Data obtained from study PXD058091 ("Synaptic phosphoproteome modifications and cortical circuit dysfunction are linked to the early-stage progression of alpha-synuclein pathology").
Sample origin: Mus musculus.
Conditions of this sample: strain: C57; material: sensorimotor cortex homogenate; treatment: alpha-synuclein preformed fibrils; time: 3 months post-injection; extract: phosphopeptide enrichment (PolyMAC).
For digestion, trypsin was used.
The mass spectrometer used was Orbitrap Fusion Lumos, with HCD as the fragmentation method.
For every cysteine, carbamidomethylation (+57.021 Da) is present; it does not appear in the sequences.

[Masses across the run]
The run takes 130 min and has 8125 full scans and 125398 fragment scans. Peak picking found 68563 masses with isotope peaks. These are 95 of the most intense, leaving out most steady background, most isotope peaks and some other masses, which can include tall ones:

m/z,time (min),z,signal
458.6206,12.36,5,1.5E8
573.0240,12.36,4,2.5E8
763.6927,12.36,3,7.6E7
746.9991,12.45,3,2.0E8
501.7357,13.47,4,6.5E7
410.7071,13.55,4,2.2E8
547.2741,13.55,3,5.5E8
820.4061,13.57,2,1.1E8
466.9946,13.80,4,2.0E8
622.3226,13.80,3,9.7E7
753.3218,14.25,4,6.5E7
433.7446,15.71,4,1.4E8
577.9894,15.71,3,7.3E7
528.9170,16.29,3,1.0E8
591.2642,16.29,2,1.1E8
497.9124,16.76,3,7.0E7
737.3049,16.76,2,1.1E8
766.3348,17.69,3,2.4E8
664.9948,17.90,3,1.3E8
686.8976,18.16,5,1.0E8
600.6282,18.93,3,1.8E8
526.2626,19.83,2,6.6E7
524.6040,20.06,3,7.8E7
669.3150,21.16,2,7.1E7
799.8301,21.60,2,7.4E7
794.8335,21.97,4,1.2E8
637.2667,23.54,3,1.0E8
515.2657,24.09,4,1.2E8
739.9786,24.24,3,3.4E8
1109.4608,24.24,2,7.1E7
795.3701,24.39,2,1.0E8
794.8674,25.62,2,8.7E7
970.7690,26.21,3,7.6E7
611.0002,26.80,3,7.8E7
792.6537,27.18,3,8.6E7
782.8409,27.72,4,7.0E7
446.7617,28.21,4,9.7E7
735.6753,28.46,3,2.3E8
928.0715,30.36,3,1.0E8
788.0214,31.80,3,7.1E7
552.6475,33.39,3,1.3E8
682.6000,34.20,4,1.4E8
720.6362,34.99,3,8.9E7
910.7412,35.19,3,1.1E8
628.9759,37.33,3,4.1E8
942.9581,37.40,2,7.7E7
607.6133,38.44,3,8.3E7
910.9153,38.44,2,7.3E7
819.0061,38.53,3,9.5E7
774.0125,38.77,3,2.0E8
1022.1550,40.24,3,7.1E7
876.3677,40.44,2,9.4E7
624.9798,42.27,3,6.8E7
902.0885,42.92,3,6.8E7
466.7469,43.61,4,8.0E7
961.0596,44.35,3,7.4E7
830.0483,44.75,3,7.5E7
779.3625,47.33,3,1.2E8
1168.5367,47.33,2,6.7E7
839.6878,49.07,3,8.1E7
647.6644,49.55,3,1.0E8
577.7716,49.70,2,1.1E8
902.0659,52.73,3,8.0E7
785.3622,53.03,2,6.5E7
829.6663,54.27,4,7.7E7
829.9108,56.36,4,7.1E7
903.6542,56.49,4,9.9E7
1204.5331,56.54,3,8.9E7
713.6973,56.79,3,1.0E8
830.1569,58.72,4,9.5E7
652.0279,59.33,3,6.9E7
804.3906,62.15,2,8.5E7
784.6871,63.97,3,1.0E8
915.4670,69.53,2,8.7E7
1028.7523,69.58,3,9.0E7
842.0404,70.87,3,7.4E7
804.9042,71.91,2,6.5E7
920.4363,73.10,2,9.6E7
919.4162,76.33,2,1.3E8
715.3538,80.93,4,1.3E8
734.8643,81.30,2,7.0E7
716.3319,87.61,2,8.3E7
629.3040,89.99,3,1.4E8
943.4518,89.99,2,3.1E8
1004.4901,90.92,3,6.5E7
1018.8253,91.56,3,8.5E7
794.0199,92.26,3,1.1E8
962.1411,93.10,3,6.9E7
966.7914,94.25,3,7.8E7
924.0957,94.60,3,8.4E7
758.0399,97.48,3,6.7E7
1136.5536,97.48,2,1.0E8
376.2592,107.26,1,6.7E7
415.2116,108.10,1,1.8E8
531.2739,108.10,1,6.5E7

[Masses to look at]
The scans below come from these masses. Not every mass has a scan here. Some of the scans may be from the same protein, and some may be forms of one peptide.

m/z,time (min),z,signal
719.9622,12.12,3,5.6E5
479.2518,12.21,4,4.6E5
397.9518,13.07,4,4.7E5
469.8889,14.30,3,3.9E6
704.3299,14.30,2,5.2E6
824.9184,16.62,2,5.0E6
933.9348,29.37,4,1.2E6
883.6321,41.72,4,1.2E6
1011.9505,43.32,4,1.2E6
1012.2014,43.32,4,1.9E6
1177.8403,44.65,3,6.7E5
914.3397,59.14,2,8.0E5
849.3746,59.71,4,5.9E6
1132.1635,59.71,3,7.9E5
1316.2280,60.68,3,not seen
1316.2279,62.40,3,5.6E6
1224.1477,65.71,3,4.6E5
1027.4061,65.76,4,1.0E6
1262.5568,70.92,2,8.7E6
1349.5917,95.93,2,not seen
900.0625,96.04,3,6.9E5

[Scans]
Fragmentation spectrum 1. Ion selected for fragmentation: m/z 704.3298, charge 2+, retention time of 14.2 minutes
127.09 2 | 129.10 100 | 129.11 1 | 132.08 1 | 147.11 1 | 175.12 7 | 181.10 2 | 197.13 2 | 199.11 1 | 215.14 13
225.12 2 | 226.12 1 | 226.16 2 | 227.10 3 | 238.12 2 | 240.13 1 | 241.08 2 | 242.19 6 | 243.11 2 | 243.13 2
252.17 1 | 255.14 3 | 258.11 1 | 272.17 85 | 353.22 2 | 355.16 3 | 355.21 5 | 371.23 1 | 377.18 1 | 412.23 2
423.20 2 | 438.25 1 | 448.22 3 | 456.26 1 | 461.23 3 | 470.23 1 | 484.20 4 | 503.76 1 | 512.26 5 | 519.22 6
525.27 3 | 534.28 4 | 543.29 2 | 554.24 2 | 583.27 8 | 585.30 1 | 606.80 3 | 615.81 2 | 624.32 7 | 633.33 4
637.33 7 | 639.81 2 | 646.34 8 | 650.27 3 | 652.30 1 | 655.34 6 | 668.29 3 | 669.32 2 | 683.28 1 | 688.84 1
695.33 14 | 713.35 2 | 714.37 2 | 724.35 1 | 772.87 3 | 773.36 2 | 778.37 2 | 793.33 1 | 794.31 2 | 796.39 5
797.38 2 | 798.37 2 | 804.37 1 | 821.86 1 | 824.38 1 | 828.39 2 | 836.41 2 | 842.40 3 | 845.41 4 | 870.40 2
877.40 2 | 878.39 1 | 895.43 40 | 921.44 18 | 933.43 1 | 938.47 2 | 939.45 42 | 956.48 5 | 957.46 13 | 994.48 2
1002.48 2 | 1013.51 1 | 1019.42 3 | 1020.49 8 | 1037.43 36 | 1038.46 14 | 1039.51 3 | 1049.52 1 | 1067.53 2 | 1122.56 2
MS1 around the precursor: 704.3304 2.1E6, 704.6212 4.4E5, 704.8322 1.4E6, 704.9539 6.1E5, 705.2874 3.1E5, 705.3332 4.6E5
Rank 1: ELKPEQETT[Phospho]PR (almost certain, 98%)
Source protein: Band 4.1-like protein 1 (Epb41l1, Q9Z2H5)
Fragment matches: [(129.11, "imm(R)"), (175.12, "y_1"), (199.11, "int PE-CO"), (215.14, "a_2"), (225.12, "b_2-H2O"), (226.16, "int KP"), (227.10, "int PE"), (242.19, "int LK"), (243.13, "b_2"), (255.14, "y_2-NH3"), (258.11, "int EQ"), (272.17, "y_2"), (353.22, "b_3-H2O"), (355.16, "int PEQ"), (355.21, "y_3-H3PO4"), (371.23, "b_3"), (456.26, "y_4-H3PO4"), (470.23, "y_8-H3PO4 2+"), (484.20, "int PEQE"), (519.22, "y_8 2+"), (534.28, "y_9-H3PO4 2+"), (554.24, "y_4"), (583.27, "y_9 2+"), (585.30, "y_5-H3PO4"), (639.81, "y_10 2+"), (655.34, "prec-H3PO4 2+"), (683.28, "y_5"), (695.33, "prec-H2O 2+"), (713.35, "y_6-H3PO4"), (793.33, "y_6-H2O"), (794.31, "y_6-NH3"), (836.41, "b_7-H2O"), (842.40, "y_7-H3PO4"), (939.45, "y_8-H3PO4"), (1019.42, "y_8-H2O"), (1037.43, "y_8")]

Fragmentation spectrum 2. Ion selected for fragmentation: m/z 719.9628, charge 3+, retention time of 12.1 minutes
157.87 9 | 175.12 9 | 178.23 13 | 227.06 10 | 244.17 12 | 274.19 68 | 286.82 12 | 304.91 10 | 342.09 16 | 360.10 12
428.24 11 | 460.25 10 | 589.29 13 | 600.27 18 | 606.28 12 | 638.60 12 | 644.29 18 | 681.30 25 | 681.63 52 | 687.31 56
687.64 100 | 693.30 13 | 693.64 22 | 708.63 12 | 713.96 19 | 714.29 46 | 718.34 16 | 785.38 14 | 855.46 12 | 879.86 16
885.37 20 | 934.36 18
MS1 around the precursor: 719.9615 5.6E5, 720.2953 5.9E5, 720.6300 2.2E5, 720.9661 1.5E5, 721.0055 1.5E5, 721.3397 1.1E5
Rank 1: EDDAES[Phospho]GGRRSEAEEGEVR (about even, 45%) or EDDAESGGRRS[Phospho]EAEEGEVR (about even, 40%)
Too few site-determining ions to place the modification firmly.
Source protein: Band 4.1-like protein 1 (Epb41l1, Q9Z2H5)
Fragment matches (top candidate): [(175.12, "y_1"), (227.06, "b_2-H2O"), (274.19, "y_2"), (342.09, "b_3-H2O"), (360.10, "b_3"), (460.25, "y_4"), (600.27, "y_16 3+"), (687.31, "prec-H3PO4 3+"), (687.64, "prec-H3PO4 3+ 13C"), (713.96, "prec-H2O 3+"), (714.29, "prec-H2O 3+ 13C"), (718.34, "y_6")]

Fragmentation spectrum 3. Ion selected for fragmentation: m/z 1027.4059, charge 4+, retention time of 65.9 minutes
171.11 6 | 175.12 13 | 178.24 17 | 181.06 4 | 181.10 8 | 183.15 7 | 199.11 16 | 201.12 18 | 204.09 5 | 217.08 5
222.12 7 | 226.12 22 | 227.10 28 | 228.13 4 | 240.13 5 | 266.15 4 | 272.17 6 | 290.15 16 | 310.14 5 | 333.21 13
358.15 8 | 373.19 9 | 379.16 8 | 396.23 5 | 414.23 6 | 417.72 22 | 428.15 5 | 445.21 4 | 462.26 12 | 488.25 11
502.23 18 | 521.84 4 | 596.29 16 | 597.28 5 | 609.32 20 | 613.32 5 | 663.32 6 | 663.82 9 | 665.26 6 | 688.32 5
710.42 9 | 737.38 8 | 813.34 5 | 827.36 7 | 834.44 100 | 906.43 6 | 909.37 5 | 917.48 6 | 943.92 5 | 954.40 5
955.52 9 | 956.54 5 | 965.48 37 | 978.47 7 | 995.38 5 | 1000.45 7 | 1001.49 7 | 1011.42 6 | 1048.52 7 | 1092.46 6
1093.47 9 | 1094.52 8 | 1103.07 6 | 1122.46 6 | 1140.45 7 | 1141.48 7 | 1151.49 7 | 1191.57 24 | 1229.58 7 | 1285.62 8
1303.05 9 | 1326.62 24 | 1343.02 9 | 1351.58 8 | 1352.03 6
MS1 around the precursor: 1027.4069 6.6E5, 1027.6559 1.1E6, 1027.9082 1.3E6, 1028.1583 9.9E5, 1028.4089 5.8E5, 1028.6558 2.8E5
Rank 1: DLKGPSS[Phospho]QEDESGGLEDS[Phospho]PDRGACST[Phospho]PEMPQFESVK (less likely, 10%) or DLKGPSS[Phospho]QEDES[Phospho]GGLEDS[Phospho]PDRGACSTPEMPQFESVK (less likely, 10%) or DLKGPS[Phospho]S[Phospho]QEDESGGLEDS[Phospho]PDRGACSTPEMPQFESVK (less likely, 10%) or DLKGPS[Phospho]SQEDESGGLEDS[Phospho]PDRGACST[Phospho]PEMPQFESVK (less likely, 5%)
Too few site-determining ions to place the modification firmly.
Source protein: Band 4.1-like protein 1 (Epb41l1, Q9Z2H5), if the peptide is right
Fragment matches (top candidate): [(199.11, "b_4-NH3 2+"), (201.12, "a_2"), (333.21, "y_3"), (358.15, "int PEM"), (373.19, "int PQF"), (396.23, "b_4-H2O"), (414.23, "b_4"), (417.72, "y_7 2+"), (462.26, "y_4"), (502.23, "int PQFE"), (596.29, "y_10 2+"), (609.32, "y_5"), (737.38, "y_6"), (834.44, "y_7"), (965.48, "y_8"), (1094.52, "y_9"), (1191.57, "y_10")]

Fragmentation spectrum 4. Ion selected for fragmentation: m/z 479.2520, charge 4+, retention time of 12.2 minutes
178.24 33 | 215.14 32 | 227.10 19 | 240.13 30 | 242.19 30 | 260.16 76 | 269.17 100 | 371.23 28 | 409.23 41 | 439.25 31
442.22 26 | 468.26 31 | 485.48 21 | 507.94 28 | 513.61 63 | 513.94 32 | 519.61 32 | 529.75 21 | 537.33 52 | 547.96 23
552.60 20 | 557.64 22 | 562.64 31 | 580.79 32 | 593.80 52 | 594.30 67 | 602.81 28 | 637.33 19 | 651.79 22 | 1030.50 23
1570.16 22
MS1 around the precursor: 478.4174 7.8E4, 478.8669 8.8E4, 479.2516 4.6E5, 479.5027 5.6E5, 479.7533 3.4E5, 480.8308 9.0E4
Rank 1: IKELKPEQETT[Phospho]PRHK (highly likely, 90%)
Source protein: Band 4.1-like protein 1 (Epb41l1, Q9Z2H5)
Fragment matches: [(242.19, "b_2"), (269.17, "y_4 2+"), (371.23, "b_3"), (537.33, "y_4"), (602.81, "y_10-H3PO4 2+"), (651.79, "y_10 2+")]

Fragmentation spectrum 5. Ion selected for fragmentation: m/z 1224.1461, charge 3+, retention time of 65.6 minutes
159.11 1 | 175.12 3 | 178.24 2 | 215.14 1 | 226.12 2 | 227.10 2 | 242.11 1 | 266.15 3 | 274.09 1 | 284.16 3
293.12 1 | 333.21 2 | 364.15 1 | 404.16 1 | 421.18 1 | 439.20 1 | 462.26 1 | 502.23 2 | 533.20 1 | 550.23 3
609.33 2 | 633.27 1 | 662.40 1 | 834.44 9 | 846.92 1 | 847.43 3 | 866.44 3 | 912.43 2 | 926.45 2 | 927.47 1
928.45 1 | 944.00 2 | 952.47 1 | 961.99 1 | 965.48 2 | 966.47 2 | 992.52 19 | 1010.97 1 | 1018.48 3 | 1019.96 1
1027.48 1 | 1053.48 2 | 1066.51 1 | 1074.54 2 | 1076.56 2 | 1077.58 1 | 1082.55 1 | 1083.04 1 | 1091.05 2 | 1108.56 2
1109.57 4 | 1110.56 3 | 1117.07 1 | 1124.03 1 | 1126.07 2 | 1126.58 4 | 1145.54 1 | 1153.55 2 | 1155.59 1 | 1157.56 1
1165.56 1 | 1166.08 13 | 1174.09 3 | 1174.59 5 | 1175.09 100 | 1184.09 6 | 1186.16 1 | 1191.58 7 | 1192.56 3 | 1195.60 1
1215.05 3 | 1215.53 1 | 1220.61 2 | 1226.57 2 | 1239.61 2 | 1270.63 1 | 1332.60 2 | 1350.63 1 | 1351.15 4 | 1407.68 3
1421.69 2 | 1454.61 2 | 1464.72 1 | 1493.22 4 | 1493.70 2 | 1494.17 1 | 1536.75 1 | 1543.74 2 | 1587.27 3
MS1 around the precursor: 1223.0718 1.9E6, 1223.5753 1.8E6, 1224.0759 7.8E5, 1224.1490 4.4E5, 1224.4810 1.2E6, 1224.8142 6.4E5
Rank 1: GPSS[Phospho]QEDESGGLEDS[Phospho]PDRGACSTPEMPQFESVK (about even, 40%) or GPSSQEDES[Phospho]GGLEDS[Phospho]PDRGACSTPEMPQFESVK (less likely, 20%) or GPSS[Phospho]QEDES[Phospho]GGLEDSPDRGACSTPEMPQFESVK (less likely, 10%) or GPS[Phospho]SQEDESGGLEDS[Phospho]PDRGACSTPEMPQFESVK (less likely, 10%)
Too few site-determining ions to place the modification firmly.
Source protein: Band 4.1-like protein 1 (Epb41l1, Q9Z2H5), if the peptide is right
Fragment matches (top candidate): [(242.11, "b_3"), (333.21, "y_3"), (439.20, "b_5-H3PO4"), (462.26, "y_4"), (609.33, "y_5"), (834.44, "y_7"), (912.43, "y_16 2+"), (965.48, "y_8"), (1018.48, "y_18 2+"), (1191.58, "y_10")]

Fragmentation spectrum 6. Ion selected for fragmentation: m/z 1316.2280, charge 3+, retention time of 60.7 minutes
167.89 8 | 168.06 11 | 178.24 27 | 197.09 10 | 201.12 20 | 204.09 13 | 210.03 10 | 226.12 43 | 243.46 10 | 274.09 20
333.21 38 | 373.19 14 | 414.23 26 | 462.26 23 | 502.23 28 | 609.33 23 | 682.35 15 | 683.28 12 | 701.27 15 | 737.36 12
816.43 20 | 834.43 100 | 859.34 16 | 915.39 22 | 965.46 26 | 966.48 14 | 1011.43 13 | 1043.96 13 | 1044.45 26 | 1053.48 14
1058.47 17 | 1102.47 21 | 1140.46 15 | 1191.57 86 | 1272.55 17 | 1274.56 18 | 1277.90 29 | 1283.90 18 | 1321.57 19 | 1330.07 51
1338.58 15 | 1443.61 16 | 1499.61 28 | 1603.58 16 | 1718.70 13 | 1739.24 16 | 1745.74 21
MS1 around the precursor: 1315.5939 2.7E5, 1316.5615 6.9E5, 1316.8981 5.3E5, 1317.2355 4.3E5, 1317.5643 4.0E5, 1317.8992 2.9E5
Rank 1: DLKGPSSQEDESGGLEDS[Phospho]PDRGACSTPEMPQFESVK (less likely, 25%) or DLKGPSSQEDESGGLEDSPDRGACST[Phospho]PEMPQFESVK (less likely, 20%) or DLKGPSS[Phospho]QEDESGGLEDSPDRGACSTPEMPQFESVK (less likely, 10%) or DLKGPS[Phospho]SQEDESGGLEDSPDRGACSTPEMPQFESVK (less likely, 10%)
Too few site-determining ions to place the modification firmly.
Source protein: Band 4.1-like protein 1 (Epb41l1, Q9Z2H5), if the peptide is right
Fragment matches (top candidate): [(201.12, "a_2"), (333.21, "y_3"), (373.19, "int PQF"), (414.23, "b_4"), (462.26, "y_4"), (502.23, "int PQFE"), (609.33, "y_5"), (816.43, "y_7-H2O"), (834.43, "y_7"), (965.46, "y_8"), (1140.46, "b_21 2+"), (1191.57, "y_10"), (1718.70, "y_31 2+")]

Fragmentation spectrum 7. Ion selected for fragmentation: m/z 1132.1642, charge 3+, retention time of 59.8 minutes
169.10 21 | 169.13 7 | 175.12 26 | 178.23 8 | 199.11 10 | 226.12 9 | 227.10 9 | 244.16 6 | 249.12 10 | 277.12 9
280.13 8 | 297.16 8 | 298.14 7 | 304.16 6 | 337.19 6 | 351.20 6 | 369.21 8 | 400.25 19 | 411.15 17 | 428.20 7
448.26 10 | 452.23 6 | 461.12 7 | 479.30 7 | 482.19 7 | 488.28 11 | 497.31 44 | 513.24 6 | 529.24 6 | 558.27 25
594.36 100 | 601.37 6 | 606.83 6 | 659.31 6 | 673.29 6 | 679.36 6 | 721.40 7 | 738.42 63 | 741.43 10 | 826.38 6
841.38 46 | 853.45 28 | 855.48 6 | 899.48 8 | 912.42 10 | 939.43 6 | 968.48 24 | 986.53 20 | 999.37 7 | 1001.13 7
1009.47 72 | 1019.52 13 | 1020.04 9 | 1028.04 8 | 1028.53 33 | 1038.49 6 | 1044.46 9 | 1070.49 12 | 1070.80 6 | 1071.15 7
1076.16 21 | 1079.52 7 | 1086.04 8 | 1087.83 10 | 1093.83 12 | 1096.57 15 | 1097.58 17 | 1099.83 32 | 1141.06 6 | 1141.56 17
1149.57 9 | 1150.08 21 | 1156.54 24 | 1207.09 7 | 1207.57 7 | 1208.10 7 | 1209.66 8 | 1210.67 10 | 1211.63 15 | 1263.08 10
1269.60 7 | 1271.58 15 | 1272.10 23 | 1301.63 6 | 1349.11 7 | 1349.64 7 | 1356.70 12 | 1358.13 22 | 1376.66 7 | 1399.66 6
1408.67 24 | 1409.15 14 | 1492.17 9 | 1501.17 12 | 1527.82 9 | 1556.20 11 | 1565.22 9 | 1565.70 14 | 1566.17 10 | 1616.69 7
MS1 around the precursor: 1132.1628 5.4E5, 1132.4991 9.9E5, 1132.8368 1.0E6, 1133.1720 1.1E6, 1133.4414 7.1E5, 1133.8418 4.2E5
Rank 1: APESDT[Phospho]GDEDQDQERDAVFLKDN[Deamidated]HLAIER (highly likely, 90%)
Source protein: a variant or close relative of Band 4.1-like protein 1 (Epb41l1, Q9Z2H5)
Fragment matches: [(169.10, "b_2"), (175.12, "y_1"), (280.13, "b_3-H2O"), (298.14, "b_3"), (304.16, "y_2"), (482.19, "b_5-H2O"), (488.28, "y_4"), (601.37, "y_5"), (721.40, "y_6-NH3"), (738.42, "y_6"), (853.45, "y_7"), (899.48, "y_15 2+"), (968.48, "y_8"), (1019.52, "y_17-NH3 2+"), (1028.04, "y_17 2+"), (1096.57, "y_9"), (1141.06, "y_19-NH3 2+"), (1149.57, "y_19 2+"), (1150.08, "y_19 2+ 13C"), (1207.09, "y_20 2+"), (1209.66, "y_10"), (1210.67, "y_10 13C"), (1263.08, "y_21-NH3 2+"), (1349.11, "y_23-NH3 2+"), (1356.70, "y_11")]

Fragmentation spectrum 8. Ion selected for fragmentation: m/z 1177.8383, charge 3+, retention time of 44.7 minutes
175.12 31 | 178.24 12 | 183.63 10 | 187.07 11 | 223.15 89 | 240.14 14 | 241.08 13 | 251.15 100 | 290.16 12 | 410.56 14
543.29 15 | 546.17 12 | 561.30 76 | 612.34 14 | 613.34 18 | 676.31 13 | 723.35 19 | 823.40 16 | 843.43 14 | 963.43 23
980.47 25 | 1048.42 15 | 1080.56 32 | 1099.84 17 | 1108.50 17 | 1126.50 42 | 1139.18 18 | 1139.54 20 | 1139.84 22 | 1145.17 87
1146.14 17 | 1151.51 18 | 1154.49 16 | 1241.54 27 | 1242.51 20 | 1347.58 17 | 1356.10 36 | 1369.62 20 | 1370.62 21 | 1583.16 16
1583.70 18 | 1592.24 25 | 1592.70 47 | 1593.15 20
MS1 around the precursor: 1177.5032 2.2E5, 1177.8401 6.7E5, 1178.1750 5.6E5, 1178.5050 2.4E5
Rank 1: HLTQQDTRPAEQS[Phospho]LDMDDKDYSEADGLSER with an M+1 precursor (about even, 40%) or HLTQQDTRPAEQ[Deamidated]S[Phospho]LDMDDKDYSEADGLSER (less likely, 35%) or HLTQQDT[Phospho]RPAEQSLDMDDKDYSEADGLSER with an M+1 precursor (less likely, 10%)
Source protein: Band 4.1-like protein 1 (Epb41l1, Q9Z2H5)
Fragment matches (top candidate): [(175.12, "y_1"), (187.07, "int AD"), (223.15, "a_2"), (251.15, "b_2"), (543.29, "y_5-H2O"), (561.30, "y_5"), (676.31, "y_6"), (723.35, "b_6"), (963.43, "y_9"), (980.47, "b_8"), (1108.50, "y_10-H2O"), (1126.50, "y_10"), (1241.54, "y_11"), (1369.62, "y_12"), (1370.62, "y_12 13C")]

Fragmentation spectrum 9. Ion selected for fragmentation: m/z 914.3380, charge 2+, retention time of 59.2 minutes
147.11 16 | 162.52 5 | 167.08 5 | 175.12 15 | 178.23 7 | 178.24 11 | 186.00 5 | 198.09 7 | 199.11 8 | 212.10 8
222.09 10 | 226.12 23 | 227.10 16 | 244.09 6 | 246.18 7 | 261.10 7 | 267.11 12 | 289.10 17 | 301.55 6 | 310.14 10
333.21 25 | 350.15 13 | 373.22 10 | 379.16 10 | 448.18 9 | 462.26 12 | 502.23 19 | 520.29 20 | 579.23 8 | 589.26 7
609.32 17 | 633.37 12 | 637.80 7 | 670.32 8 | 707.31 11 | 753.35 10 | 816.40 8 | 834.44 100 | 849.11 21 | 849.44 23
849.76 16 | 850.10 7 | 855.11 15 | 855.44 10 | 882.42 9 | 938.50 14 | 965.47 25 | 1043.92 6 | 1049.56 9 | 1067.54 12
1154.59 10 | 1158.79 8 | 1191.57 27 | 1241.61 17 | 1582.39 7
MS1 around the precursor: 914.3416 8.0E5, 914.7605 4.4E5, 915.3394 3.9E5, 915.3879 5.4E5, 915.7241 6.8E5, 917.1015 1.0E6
Rank 1: GACS[Phospho]T[Phospho]PEMPQFESVK (almost certain, 99%)
Source protein: Band 4.1-like protein 1 (Epb41l1, Q9Z2H5)
Fragment matches: [(147.11, "y_1"), (246.18, "y_2"), (261.10, "a_3"), (289.10, "b_3"), (333.21, "y_3"), (462.26, "y_4"), (589.26, "int PQFES"), (609.32, "y_5"), (637.80, "y_11-H3PO4 2+"), (834.44, "y_7"), (965.47, "y_8"), (1191.57, "y_10")]

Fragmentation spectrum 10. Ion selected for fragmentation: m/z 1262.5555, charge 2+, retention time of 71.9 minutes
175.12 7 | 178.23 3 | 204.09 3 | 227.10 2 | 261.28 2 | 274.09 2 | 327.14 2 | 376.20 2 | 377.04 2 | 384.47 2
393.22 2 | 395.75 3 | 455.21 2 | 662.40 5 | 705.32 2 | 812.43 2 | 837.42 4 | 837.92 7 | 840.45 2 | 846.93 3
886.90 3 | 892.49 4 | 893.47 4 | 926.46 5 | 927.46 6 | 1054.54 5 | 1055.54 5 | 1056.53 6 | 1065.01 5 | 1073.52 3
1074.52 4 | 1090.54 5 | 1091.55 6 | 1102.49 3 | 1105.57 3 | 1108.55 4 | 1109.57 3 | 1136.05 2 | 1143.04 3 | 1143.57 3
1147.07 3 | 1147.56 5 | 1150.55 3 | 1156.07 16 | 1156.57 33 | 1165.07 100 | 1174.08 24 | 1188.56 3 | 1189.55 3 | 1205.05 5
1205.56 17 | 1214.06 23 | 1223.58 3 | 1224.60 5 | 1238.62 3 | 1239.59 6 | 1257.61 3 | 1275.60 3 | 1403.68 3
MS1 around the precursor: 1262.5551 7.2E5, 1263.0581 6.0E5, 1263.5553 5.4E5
Rank 1: S[Phospho]LPELDRDKS[Phospho]DSETEGLVFAR (more likely than not, 65%) or SLPELDRDKS[Phospho]DS[Phospho]ETEGLVFAR (less likely, 20%)
Too few site-determining ions to place the modification firmly.
Source protein: a variant or close relative of Band 4.1-like protein 1 (Epb41l1, Q9Z2H5)
Fragment matches (top candidate): [(175.12, "y_1"), (376.20, "y_3-NH3"), (393.22, "y_3"), (662.40, "y_6"), (886.90, "y_15-NH3 2+"), (892.49, "y_8"), (1073.52, "y_19-H3PO4 2+"), (1090.54, "y_10-H2O"), (1091.55, "y_10-H2O 13C"), (1108.55, "y_10"), (1223.58, "y_11")]

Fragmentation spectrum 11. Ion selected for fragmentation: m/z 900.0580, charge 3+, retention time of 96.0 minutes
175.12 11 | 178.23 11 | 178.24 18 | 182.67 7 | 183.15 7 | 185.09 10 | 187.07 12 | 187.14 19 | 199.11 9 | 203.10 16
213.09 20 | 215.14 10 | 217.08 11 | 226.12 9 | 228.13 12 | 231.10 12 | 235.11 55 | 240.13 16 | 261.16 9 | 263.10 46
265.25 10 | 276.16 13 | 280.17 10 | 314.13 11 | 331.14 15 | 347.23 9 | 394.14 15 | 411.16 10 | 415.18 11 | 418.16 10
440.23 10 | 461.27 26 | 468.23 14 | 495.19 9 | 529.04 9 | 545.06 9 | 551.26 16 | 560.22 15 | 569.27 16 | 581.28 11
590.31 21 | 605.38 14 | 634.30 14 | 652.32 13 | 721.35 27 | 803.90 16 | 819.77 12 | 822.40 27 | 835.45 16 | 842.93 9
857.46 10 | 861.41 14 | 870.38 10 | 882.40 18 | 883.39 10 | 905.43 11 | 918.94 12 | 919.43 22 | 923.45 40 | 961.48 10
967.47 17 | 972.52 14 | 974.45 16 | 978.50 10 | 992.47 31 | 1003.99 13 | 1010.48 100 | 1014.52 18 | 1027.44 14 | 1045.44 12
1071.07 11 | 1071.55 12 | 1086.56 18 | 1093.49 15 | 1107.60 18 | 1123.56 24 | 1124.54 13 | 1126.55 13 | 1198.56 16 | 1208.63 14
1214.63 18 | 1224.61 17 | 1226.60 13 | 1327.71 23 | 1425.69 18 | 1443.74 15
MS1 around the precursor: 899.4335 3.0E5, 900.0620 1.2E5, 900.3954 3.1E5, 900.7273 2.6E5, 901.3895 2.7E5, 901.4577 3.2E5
Rank 1: DFMTT[Phospho]PPCITTETISTTMENSLK (highly likely, 85%) or DFMTTPPCIT[Phospho]TETISTTMENSLK (less likely, 10%)
Too few site-determining ions to place the modification firmly.
Source protein: Band 4.1-like protein 1 (Epb41l1, Q9Z2H5)
Fragment matches (top candidate): [(235.11, "a_2"), (263.10, "b_2"), (347.23, "y_3"), (394.14, "b_3"), (461.27, "y_4"), (495.19, "b_4"), (590.31, "y_5"), (721.35, "y_6"), (822.40, "y_7"), (905.43, "y_8-H2O"), (923.45, "y_8"), (992.47, "y_9-H2O"), (1010.48, "y_9"), (1045.44, "b_9-H3PO4"), (1093.49, "y_19-H2O 2+"), (1123.56, "y_10"), (1224.61, "y_11")]

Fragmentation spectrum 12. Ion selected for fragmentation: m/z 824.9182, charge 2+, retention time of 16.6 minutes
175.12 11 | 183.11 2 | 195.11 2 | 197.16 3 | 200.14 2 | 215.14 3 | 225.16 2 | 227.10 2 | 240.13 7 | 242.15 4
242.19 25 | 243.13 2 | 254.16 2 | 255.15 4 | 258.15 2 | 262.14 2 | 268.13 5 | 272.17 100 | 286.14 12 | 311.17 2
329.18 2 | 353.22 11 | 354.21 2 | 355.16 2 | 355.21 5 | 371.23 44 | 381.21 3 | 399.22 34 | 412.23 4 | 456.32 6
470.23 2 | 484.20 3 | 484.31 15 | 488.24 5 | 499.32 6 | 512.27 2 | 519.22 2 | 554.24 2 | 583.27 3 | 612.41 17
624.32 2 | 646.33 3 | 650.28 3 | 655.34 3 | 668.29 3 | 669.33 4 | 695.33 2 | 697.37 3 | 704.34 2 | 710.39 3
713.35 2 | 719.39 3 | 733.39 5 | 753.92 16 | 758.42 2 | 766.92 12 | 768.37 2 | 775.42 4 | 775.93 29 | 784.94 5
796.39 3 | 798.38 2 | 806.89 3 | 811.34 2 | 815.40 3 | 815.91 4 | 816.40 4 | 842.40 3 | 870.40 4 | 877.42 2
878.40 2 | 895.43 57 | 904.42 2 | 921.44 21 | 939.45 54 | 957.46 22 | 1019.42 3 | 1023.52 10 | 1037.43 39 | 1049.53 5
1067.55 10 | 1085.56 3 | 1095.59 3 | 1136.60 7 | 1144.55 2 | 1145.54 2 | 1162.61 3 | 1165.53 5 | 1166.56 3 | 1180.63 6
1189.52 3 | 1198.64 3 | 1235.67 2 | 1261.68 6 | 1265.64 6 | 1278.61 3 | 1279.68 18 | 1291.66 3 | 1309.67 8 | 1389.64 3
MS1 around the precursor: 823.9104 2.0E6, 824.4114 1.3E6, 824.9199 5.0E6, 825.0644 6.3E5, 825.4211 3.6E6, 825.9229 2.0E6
Relative to scan 1, this peptide measures about 241.18 Da heavier. The peaks in common include that scan's y_1, y_2, y_4, y_8, y_8 2+ and y_9 2+. Shifted by that mass: that scan's b_2 to 484.31 (b_4 here), b_3 to 612.41 (b_5 here).
Rank 1: IKELKPEQETT[Phospho]PR (almost certain, 98%)
Source protein: Band 4.1-like protein 1 (Epb41l1, Q9Z2H5)
Fragment matches: [(175.12, "y_1"), (215.14, "int EL-CO"), (225.16, "b_2-NH3"), (227.10, "int PE"), (240.13, "int KE-H2O"), (242.19, "b_2"), (243.13, "int EL"), (254.16, "y_2-H2O"), (255.15, "y_2-NH3"), (258.15, "int KE"), (272.17, "y_2"), (353.22, "b_3-H2O"), (355.16, "int PEQ"), (355.21, "y_3-H3PO4"), (371.23, "b_3"), (456.32, "a_4"), (470.23, "y_8-H3PO4 2+"), (484.20, "int PEQE"), (484.31, "b_4"), (499.32, "int KELK"), (519.22, "y_8 2+"), (554.24, "y_4"), (583.27, "y_9 2+"), (612.41, "b_5"), (655.34, "y_11-H3PO4 2+"), (695.33, "y_11-H2O 2+"), (704.34, "y_11 2+"), (713.35, "y_6-H3PO4"), (719.39, "y_12-H3PO4 2+"), (768.37, "y_12 2+"), (775.93, "prec-H3PO4 2+"), (811.34, "y_6"), (815.91, "prec-H2O 2+"), (816.40, "prec-NH3 2+"), (842.40, "y_7-H3PO4"), (939.45, "y_8-H3PO4"), (1019.42, "y_8-H2O"), (1037.43, "y_8"), (1067.55, "y_9-H3PO4"), (1095.59, "b_9"), (1165.53, "y_9"), (1180.63, "y_10-H3PO4"), (1278.61, "y_10"), (1279.68, "b_11-H3PO4"), (1309.67, "y_11-H3PO4"), (1389.64, "y_11-H2O")]

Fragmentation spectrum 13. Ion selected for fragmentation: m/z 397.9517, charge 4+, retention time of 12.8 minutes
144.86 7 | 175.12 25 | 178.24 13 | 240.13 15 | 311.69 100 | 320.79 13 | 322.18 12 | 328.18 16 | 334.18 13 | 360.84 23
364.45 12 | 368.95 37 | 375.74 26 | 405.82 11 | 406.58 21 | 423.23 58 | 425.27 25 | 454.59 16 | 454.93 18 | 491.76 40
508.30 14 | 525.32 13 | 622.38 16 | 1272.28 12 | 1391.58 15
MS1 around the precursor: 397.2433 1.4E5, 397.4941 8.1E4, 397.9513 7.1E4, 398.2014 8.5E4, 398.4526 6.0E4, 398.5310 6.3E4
Rank 1: EGS[Phospho]EEKVKPPRPR (highly likely, 90%)
Source protein: Band 4.1-like protein 1 (Epb41l1, Q9Z2H5)
Fragment matches: [(175.12, "y_1"), (311.69, "y_5 2+"), (375.74, "y_6 2+"), (425.27, "y_7 2+"), (508.30, "y_4-NH3"), (525.32, "y_4"), (622.38, "y_5")]

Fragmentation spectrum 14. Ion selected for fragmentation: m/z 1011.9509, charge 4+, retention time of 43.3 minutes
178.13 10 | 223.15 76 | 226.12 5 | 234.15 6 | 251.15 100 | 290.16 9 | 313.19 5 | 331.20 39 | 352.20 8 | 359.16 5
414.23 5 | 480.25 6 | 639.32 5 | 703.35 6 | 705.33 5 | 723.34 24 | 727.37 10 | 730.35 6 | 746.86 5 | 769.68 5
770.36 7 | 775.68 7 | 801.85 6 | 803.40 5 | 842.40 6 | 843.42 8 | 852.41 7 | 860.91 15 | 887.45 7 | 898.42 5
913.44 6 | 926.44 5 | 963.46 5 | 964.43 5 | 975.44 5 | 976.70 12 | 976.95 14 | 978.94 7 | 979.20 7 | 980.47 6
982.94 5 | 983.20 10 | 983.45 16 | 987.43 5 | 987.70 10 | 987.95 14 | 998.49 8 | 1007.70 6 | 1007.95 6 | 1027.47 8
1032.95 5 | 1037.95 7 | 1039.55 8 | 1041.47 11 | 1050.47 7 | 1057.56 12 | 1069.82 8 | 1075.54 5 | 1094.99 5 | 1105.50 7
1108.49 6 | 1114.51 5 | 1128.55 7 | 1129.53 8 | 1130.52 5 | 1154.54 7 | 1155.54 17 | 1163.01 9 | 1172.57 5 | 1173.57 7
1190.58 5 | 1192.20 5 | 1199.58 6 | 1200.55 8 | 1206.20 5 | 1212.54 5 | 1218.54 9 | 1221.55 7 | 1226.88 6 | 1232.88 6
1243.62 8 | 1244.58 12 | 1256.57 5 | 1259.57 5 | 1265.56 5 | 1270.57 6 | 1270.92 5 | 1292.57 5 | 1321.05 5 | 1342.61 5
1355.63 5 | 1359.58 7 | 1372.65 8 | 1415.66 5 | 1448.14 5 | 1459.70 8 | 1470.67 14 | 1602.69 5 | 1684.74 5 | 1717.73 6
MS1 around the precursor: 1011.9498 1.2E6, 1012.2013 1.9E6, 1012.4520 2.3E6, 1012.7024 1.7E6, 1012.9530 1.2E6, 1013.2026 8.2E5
Rank 1: HLTQQDTRPAEQSLDMDDKDYSEADGLSERTT[Phospho]PSK (more likely than not, 70%) or HLTQQDTRPAEQSLDMDDKDYSEADGLS[Phospho]ERTTPSK (less likely, 15%) or HLTQQDTRPAEQSLDMDDKDYSEADGLSERT[Phospho]TPSK (less likely, 10%)
Too few site-determining ions to place the modification firmly.
Source protein: Band 4.1-like protein 1 (Epb41l1, Q9Z2H5)
Fragment matches (top candidate): [(223.15, "a_2"), (234.15, "y_2"), (251.15, "b_2"), (313.19, "y_3-H2O"), (331.20, "y_3"), (352.20, "b_3"), (359.16, "int DDK"), (414.23, "y_4-H3PO4"), (480.25, "b_4"), (639.32, "b_11 2+"), (703.35, "b_12 2+"), (705.33, "b_6-H2O"), (723.34, "b_6"), (730.35, "y_14-H3PO4 2+"), (746.86, "b_13 2+"), (775.68, "b_20 3+"), (803.40, "b_14 2+"), (852.41, "b_15-NH3 2+"), (860.91, "b_15 2+"), (887.45, "y_8-H3PO4"), (898.42, "y_7"), (926.44, "b_16 2+"), (963.46, "b_8-NH3"), (975.44, "b_17-NH3 2+"), (980.47, "b_8"), (1007.70, "prec-NH3 4+"), (1007.95, "prec-NH3 4+ 13C"), (1032.95, "b_18-NH3 2+"), (1041.47, "b_18 2+"), (1057.56, "y_10-H3PO4"), (1105.50, "b_19 2+"), (1155.54, "y_10"), (1163.01, "b_20 2+"), (1172.57, "y_11-H3PO4"), (1173.57, "y_11-H3PO4 13C"), (1243.62, "y_12-H3PO4"), (1265.56, "y_33 3+"), (1270.57, "y_11"), (1372.65, "y_13-H3PO4"), (1459.70, "y_14-H3PO4"), (1470.67, "y_13"), (1602.69, "y_28-NH3 2+")]

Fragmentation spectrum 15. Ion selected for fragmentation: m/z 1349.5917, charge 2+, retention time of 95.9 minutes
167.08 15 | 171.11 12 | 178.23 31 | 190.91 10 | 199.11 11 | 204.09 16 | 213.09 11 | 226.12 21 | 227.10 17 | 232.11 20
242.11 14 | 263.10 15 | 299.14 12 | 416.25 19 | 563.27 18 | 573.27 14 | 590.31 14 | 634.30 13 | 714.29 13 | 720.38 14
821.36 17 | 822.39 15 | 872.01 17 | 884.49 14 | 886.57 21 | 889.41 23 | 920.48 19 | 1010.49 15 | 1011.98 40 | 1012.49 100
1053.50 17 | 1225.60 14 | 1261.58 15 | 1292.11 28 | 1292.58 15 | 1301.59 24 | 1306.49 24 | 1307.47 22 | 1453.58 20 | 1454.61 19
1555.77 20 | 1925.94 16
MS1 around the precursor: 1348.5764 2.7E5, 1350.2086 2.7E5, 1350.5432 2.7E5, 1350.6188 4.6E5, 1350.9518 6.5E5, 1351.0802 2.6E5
The same neutral mass as scan 11, at another charge and at about the same time. The peaks in common include scan 11's b_2, y_5, y_7 and y_9.
Rank 1: DFMTT[Phospho]PPCITTETISTTMENSLK (more likely than not, 70%) or DFMT[Phospho]TPPCITTETISTTMENSLK (less likely, 20%)
Too few site-determining ions to place the modification firmly.
Source protein: Band 4.1-like protein 1 (Epb41l1, Q9Z2H5)
Fragment matches (top candidate): [(263.10, "b_2"), (590.31, "y_5"), (822.39, "y_7"), (1010.49, "y_9"), (1011.98, "y_18 2+"), (1053.50, "y_19-H3PO4 2+"), (1292.11, "y_22 2+"), (1555.77, "y_14"), (1925.94, "y_17")]

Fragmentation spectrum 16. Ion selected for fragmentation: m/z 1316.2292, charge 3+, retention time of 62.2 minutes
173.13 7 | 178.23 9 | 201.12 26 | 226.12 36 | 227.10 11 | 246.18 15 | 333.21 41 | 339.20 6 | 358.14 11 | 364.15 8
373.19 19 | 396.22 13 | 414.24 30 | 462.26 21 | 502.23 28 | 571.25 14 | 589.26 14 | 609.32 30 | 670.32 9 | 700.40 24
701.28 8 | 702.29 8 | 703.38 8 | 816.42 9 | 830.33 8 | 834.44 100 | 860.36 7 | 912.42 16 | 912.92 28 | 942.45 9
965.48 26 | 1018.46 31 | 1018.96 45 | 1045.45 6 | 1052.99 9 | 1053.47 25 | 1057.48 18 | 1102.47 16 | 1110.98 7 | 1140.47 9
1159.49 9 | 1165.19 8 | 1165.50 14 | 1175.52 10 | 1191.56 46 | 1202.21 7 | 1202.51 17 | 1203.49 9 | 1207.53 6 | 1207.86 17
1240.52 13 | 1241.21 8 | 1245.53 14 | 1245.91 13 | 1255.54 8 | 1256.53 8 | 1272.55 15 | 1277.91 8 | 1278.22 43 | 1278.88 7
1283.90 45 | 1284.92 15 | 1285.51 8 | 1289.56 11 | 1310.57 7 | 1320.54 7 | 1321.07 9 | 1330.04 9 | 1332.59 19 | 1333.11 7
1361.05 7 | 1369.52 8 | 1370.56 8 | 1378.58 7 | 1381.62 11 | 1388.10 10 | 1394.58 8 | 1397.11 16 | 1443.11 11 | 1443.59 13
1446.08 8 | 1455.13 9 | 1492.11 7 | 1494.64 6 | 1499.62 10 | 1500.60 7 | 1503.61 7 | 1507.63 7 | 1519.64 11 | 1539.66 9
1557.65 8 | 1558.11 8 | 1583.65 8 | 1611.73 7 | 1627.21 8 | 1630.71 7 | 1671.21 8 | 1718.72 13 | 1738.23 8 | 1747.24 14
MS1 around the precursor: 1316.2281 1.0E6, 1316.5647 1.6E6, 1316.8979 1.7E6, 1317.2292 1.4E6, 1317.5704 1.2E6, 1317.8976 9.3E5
Relative to scan 9, the neutral mass is about 2119.00 Da heavier. The peaks in common include that scan's y_2, y_3, y_4, y_5, y_7, y_8 and y_10.
Rank 1: DLKGPSSQEDESGGLEDS[Phospho]PDRGACSTPEMPQFESVK (more likely than not, 80%) or DLKGPSSQEDES[Phospho]GGLEDSPDRGACSTPEMPQFESVK (less likely, 5%)
Too few site-determining ions to place the modification firmly.
Source protein: Band 4.1-like protein 1 (Epb41l1, Q9Z2H5)
Fragment matches (top candidate): [(201.12, "a_2"), (246.18, "y_2"), (333.21, "y_3"), (339.20, "b_3-H2O"), (358.14, "int PEM"), (364.15, "int FES"), (373.19, "int PQF"), (396.22, "b_4-H2O"), (414.24, "b_4"), (462.26, "y_4"), (502.23, "int PQFE"), (589.26, "int PQFES"), (609.32, "y_5"), (816.42, "y_7-H2O"), (834.44, "y_7"), (912.42, "y_16 2+"), (912.92, "y_16 2+ 13C"), (942.45, "b_9"), (965.48, "y_8"), (1018.46, "y_18 2+"), (1018.96, "y_18 2+ 13C"), (1052.99, "y_19-H3PO4 2+"), (1057.48, "b_10"), (1140.47, "b_21 2+"), (1159.49, "y_20 2+"), (1191.56, "y_10"), (1255.54, "b_12-H2O"), (1256.53, "b_12-NH3"), (1369.52, "b_26-H2O 2+"), (1370.56, "b_14-NH3"), (1539.66, "y_13"), (1611.73, "b_16-H2O"), (1718.72, "y_31 2+")]

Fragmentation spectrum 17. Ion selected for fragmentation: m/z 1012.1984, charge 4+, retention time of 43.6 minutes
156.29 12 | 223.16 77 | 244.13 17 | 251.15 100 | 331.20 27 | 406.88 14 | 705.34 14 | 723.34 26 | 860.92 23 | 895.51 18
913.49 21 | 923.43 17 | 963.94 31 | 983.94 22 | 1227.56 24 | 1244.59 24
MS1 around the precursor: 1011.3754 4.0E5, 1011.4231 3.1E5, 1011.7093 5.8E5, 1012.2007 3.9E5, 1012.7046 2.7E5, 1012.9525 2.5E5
Rank 1: HLTQQDTRPAEQSLDMDDKDYSEADGLSERTT[Phospho]PSK with an M+1 precursor (less likely, 25%) or HLTQQDTRPAEQSLDMDDKDYSEADGLS[Phospho]ERTTPSK with an M+1 precursor (less likely, 10%) or HLTQQDTRPAEQSLDMDDKDYS[Phospho]EADGLSERTTPSK with an M+1 precursor (less likely, 10%) or HLTQQDTRPAEQSLDMDDKDYSEADGLSERT[Phospho]TPSK with an M+1 precursor (less likely, 5%)
Too few site-determining ions to place the modification firmly.
Source protein: Band 4.1-like protein 1 (Epb41l1, Q9Z2H5), if the peptide is right
Fragment matches (top candidate): [(223.16, "a_2"), (244.13, "int DK"), (251.15, "b_2"), (331.20, "y_3"), (723.34, "b_6"), (860.92, "b_15 2+"), (983.94, "b_17 2+")]

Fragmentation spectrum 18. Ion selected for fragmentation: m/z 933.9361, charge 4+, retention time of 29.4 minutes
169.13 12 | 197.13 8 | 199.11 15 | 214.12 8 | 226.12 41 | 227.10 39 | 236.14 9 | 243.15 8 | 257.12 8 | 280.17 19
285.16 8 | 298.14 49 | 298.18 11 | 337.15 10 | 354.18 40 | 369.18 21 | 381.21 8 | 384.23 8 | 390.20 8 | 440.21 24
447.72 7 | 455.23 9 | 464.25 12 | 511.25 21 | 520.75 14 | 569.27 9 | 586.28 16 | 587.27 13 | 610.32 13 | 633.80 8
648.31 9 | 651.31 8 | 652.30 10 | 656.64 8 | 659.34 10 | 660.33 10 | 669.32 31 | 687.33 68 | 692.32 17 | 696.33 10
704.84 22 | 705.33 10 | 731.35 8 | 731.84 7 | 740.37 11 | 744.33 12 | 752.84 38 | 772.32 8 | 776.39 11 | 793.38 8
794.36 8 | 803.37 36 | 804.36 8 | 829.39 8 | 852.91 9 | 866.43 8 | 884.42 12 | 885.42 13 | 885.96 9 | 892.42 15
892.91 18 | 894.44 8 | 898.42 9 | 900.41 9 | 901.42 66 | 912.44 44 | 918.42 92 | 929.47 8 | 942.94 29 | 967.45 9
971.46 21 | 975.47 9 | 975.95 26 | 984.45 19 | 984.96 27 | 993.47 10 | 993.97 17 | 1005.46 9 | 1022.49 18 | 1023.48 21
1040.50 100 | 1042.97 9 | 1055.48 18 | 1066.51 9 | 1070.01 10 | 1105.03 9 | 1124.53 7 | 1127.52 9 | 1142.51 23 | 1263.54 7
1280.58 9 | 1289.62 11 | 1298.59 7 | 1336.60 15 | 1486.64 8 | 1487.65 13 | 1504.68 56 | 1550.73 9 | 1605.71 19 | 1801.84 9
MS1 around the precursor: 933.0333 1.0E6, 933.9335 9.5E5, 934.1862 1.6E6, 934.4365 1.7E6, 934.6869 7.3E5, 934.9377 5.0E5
Rank 1: KAQEETPQQPEAAAAVTT[Phospho]PVTPAGHSHPETNSNEK (highly likely, 95%)
Source protein: Band 4.1-like protein 1 (Epb41l1, Q9Z2H5)
Fragment matches: [(169.13, "int PV-CO"), (197.13, "int PV"), (199.11, "int TP"), (214.12, "int AAA"), (226.12, "int PQ"), (227.10, "int PE"), (257.12, "int QQ"), (280.17, "int PVT-H2O"), (285.16, "int AAAA"), (298.14, "int PEA"), (298.18, "int PVT"), (354.18, "int PQQ"), (369.18, "int PEAA"), (390.20, "y_3"), (440.21, "b_4-NH3"), (447.72, "b_8-H2O 2+"), (455.23, "int TPQQ"), (511.25, "int PEAAAA"), (520.75, "b_9 2+"), (569.27, "b_5-NH3"), (586.28, "b_5"), (633.80, "b_11 2+"), (651.31, "int PQQPEA"), (659.34, "a_6"), (669.32, "b_12 2+"), (687.33, "b_6"), (692.32, "y_6"), (696.33, "b_13-NH3 2+"), (704.84, "b_13 2+"), (731.35, "b_14-H2O 2+"), (731.84, "b_14-NH3 2+"), (740.37, "b_14 2+"), (744.33, "y_14-NH3 2+"), (752.84, "y_14 2+"), (794.36, "y_15-H2O 2+"), (803.37, "y_15 2+"), (852.91, "y_16 2+"), (892.42, "y_17-H2O 2+"), (892.91, "y_17-NH3 2+"), (894.44, "b_8-H2O"), (898.42, "y_26 3+"), (900.41, "y_8-H2O"), (901.42, "y_17 2+"), (912.44, "b_8"), (918.42, "y_8"), (942.94, "y_18-H3PO4 2+"), (971.46, "b_28 3+"), (993.47, "y_19-H3PO4 2+"), (993.97, "y_19-H3PO4 2+ 13C"), (1022.49, "b_9-H2O"), (1023.48, "b_9-NH3"), (1040.50, "b_9"), (1055.48, "y_9"), (1127.52, "y_21 2+"), (1142.51, "y_10"), (1298.59, "y_25 2+"), (1336.60, "y_12"), (1487.65, "y_14-NH3"), (1504.68, "y_14"), (1550.73, "b_15"), (1605.71, "y_15"), (1801.84, "y_17")]

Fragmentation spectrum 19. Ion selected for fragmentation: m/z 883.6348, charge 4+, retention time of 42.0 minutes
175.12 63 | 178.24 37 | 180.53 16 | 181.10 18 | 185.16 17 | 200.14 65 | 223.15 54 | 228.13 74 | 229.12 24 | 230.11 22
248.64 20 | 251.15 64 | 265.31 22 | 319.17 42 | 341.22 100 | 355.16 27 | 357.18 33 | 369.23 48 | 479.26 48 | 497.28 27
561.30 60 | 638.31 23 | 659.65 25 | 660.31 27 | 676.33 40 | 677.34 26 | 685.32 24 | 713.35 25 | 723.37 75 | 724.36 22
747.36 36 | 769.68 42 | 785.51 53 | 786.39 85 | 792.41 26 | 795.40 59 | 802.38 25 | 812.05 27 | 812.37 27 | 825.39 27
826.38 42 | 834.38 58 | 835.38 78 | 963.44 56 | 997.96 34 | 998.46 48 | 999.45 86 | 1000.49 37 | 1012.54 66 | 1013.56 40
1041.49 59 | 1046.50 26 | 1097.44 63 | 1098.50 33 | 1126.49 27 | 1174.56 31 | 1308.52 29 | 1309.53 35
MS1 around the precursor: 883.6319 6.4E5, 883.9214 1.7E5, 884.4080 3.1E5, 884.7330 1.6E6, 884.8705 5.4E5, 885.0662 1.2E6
Rank 1: HLT[Phospho]QQDTRPAEQSLDMDDKDYSEADGLSER with an M+1 precursor (about even, 50%) or HLTQQDT[Phospho]RPAEQSLDMDDKDYSEADGLSER with an M+1 precursor (less likely, 20%) or HLTQQDTRPAEQS[Phospho]LDMDDKDYSEADGLSER with an M+1 precursor (less likely, 15%)
Too few site-determining ions to place the modification firmly.
Source protein: Band 4.1-like protein 1 (Epb41l1, Q9Z2H5)
Fragment matches (top candidate): [(175.12, "y_1"), (223.15, "a_2"), (251.15, "b_2"), (561.30, "y_5"), (676.33, "y_6"), (685.32, "y_12 2+"), (747.36, "y_7"), (834.38, "b_14-H2O 2+"), (963.44, "y_9"), (1126.49, "y_10")]

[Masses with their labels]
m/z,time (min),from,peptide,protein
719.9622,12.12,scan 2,EDDAES[Phospho]GGRRSEAEEGEVR (site uncertain),Epb41l1
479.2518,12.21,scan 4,IKELKPEQETT[Phospho]PRHK,Epb41l1
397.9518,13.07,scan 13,EGS[Phospho]EEKVKPPRPR,Epb41l1
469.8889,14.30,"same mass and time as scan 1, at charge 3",ELKPEQETT[Phospho]PR,Epb41l1
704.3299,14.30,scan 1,ELKPEQETT[Phospho]PR,Epb41l1
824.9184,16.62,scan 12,IKELKPEQETT[Phospho]PR,Epb41l1
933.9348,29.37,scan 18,KAQEETPQQPEAAAAVTT[Phospho]PVTPAGHSHPETNSNEK,Epb41l1
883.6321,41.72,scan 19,HLT[Phospho]QQDTRPAEQSLDMDDKDYSEADGLSER with an M+1 precursor (site uncertain),Epb41l1
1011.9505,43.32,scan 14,HLTQQDTRPAEQSLDMDDKDYSEADGLSERTT[Phospho]PSK (site uncertain),Epb41l1
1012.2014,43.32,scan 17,HLTQQDTRPAEQSLDMDDKDYSEADGLSERTT[Phospho]PSK with an M+1 precursor (only a guess),"Epb41l1, if the peptide is right"
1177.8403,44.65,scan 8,HLTQQDTRPAEQS[Phospho]LDMDDKDYSEADGLSER with an M+1 precursor (modification uncertain),Epb41l1
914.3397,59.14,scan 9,GACS[Phospho]T[Phospho]PEMPQFESVK,Epb41l1
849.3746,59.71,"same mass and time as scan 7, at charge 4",APESDT[Phospho]GDEDQDQERDAVFLKDN[Deamidated]HLAIER,a variant or close relative of Epb41l1
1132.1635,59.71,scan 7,APESDT[Phospho]GDEDQDQERDAVFLKDN[Deamidated]HLAIER,a variant or close relative of Epb41l1
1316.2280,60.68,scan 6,DLKGPSSQEDESGGLEDS[Phospho]PDRGACSTPEMPQFESVK (only a guess),"Epb41l1, if the peptide is right"
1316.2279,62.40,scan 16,DLKGPSSQEDESGGLEDS[Phospho]PDRGACSTPEMPQFESVK (site uncertain),Epb41l1
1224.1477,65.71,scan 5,GPSS[Phospho]QEDESGGLEDS[Phospho]PDRGACSTPEMPQFESVK (only a guess),"Epb41l1, if the peptide is right"
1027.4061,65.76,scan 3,DLKGPSS[Phospho]QEDESGGLEDS[Phospho]PDRGACST[Phospho]PEMPQFESVK (only a guess),"Epb41l1, if the peptide is right"
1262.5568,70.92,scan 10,S[Phospho]LPELDRDKS[Phospho]DSETEGLVFAR (site uncertain),a variant or close relative of Epb41l1
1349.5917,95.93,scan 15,DFMTT[Phospho]PPCITTETISTTMENSLK (site uncertain),Epb41l1
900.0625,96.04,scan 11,DFMTT[Phospho]PPCITTETISTTMENSLK (site uncertain),Epb41l1

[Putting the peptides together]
- Scans 1, 2, 4, 7, 8, 9, 10, 11, 12, 13, 14, 15, 16, 18 and 19: 13 peptides of Band 4.1-like protein 1 (Epb41l1, Q9Z2H5) or of its close relatives. Scans 3, 5, 6 and 17 may belong here too.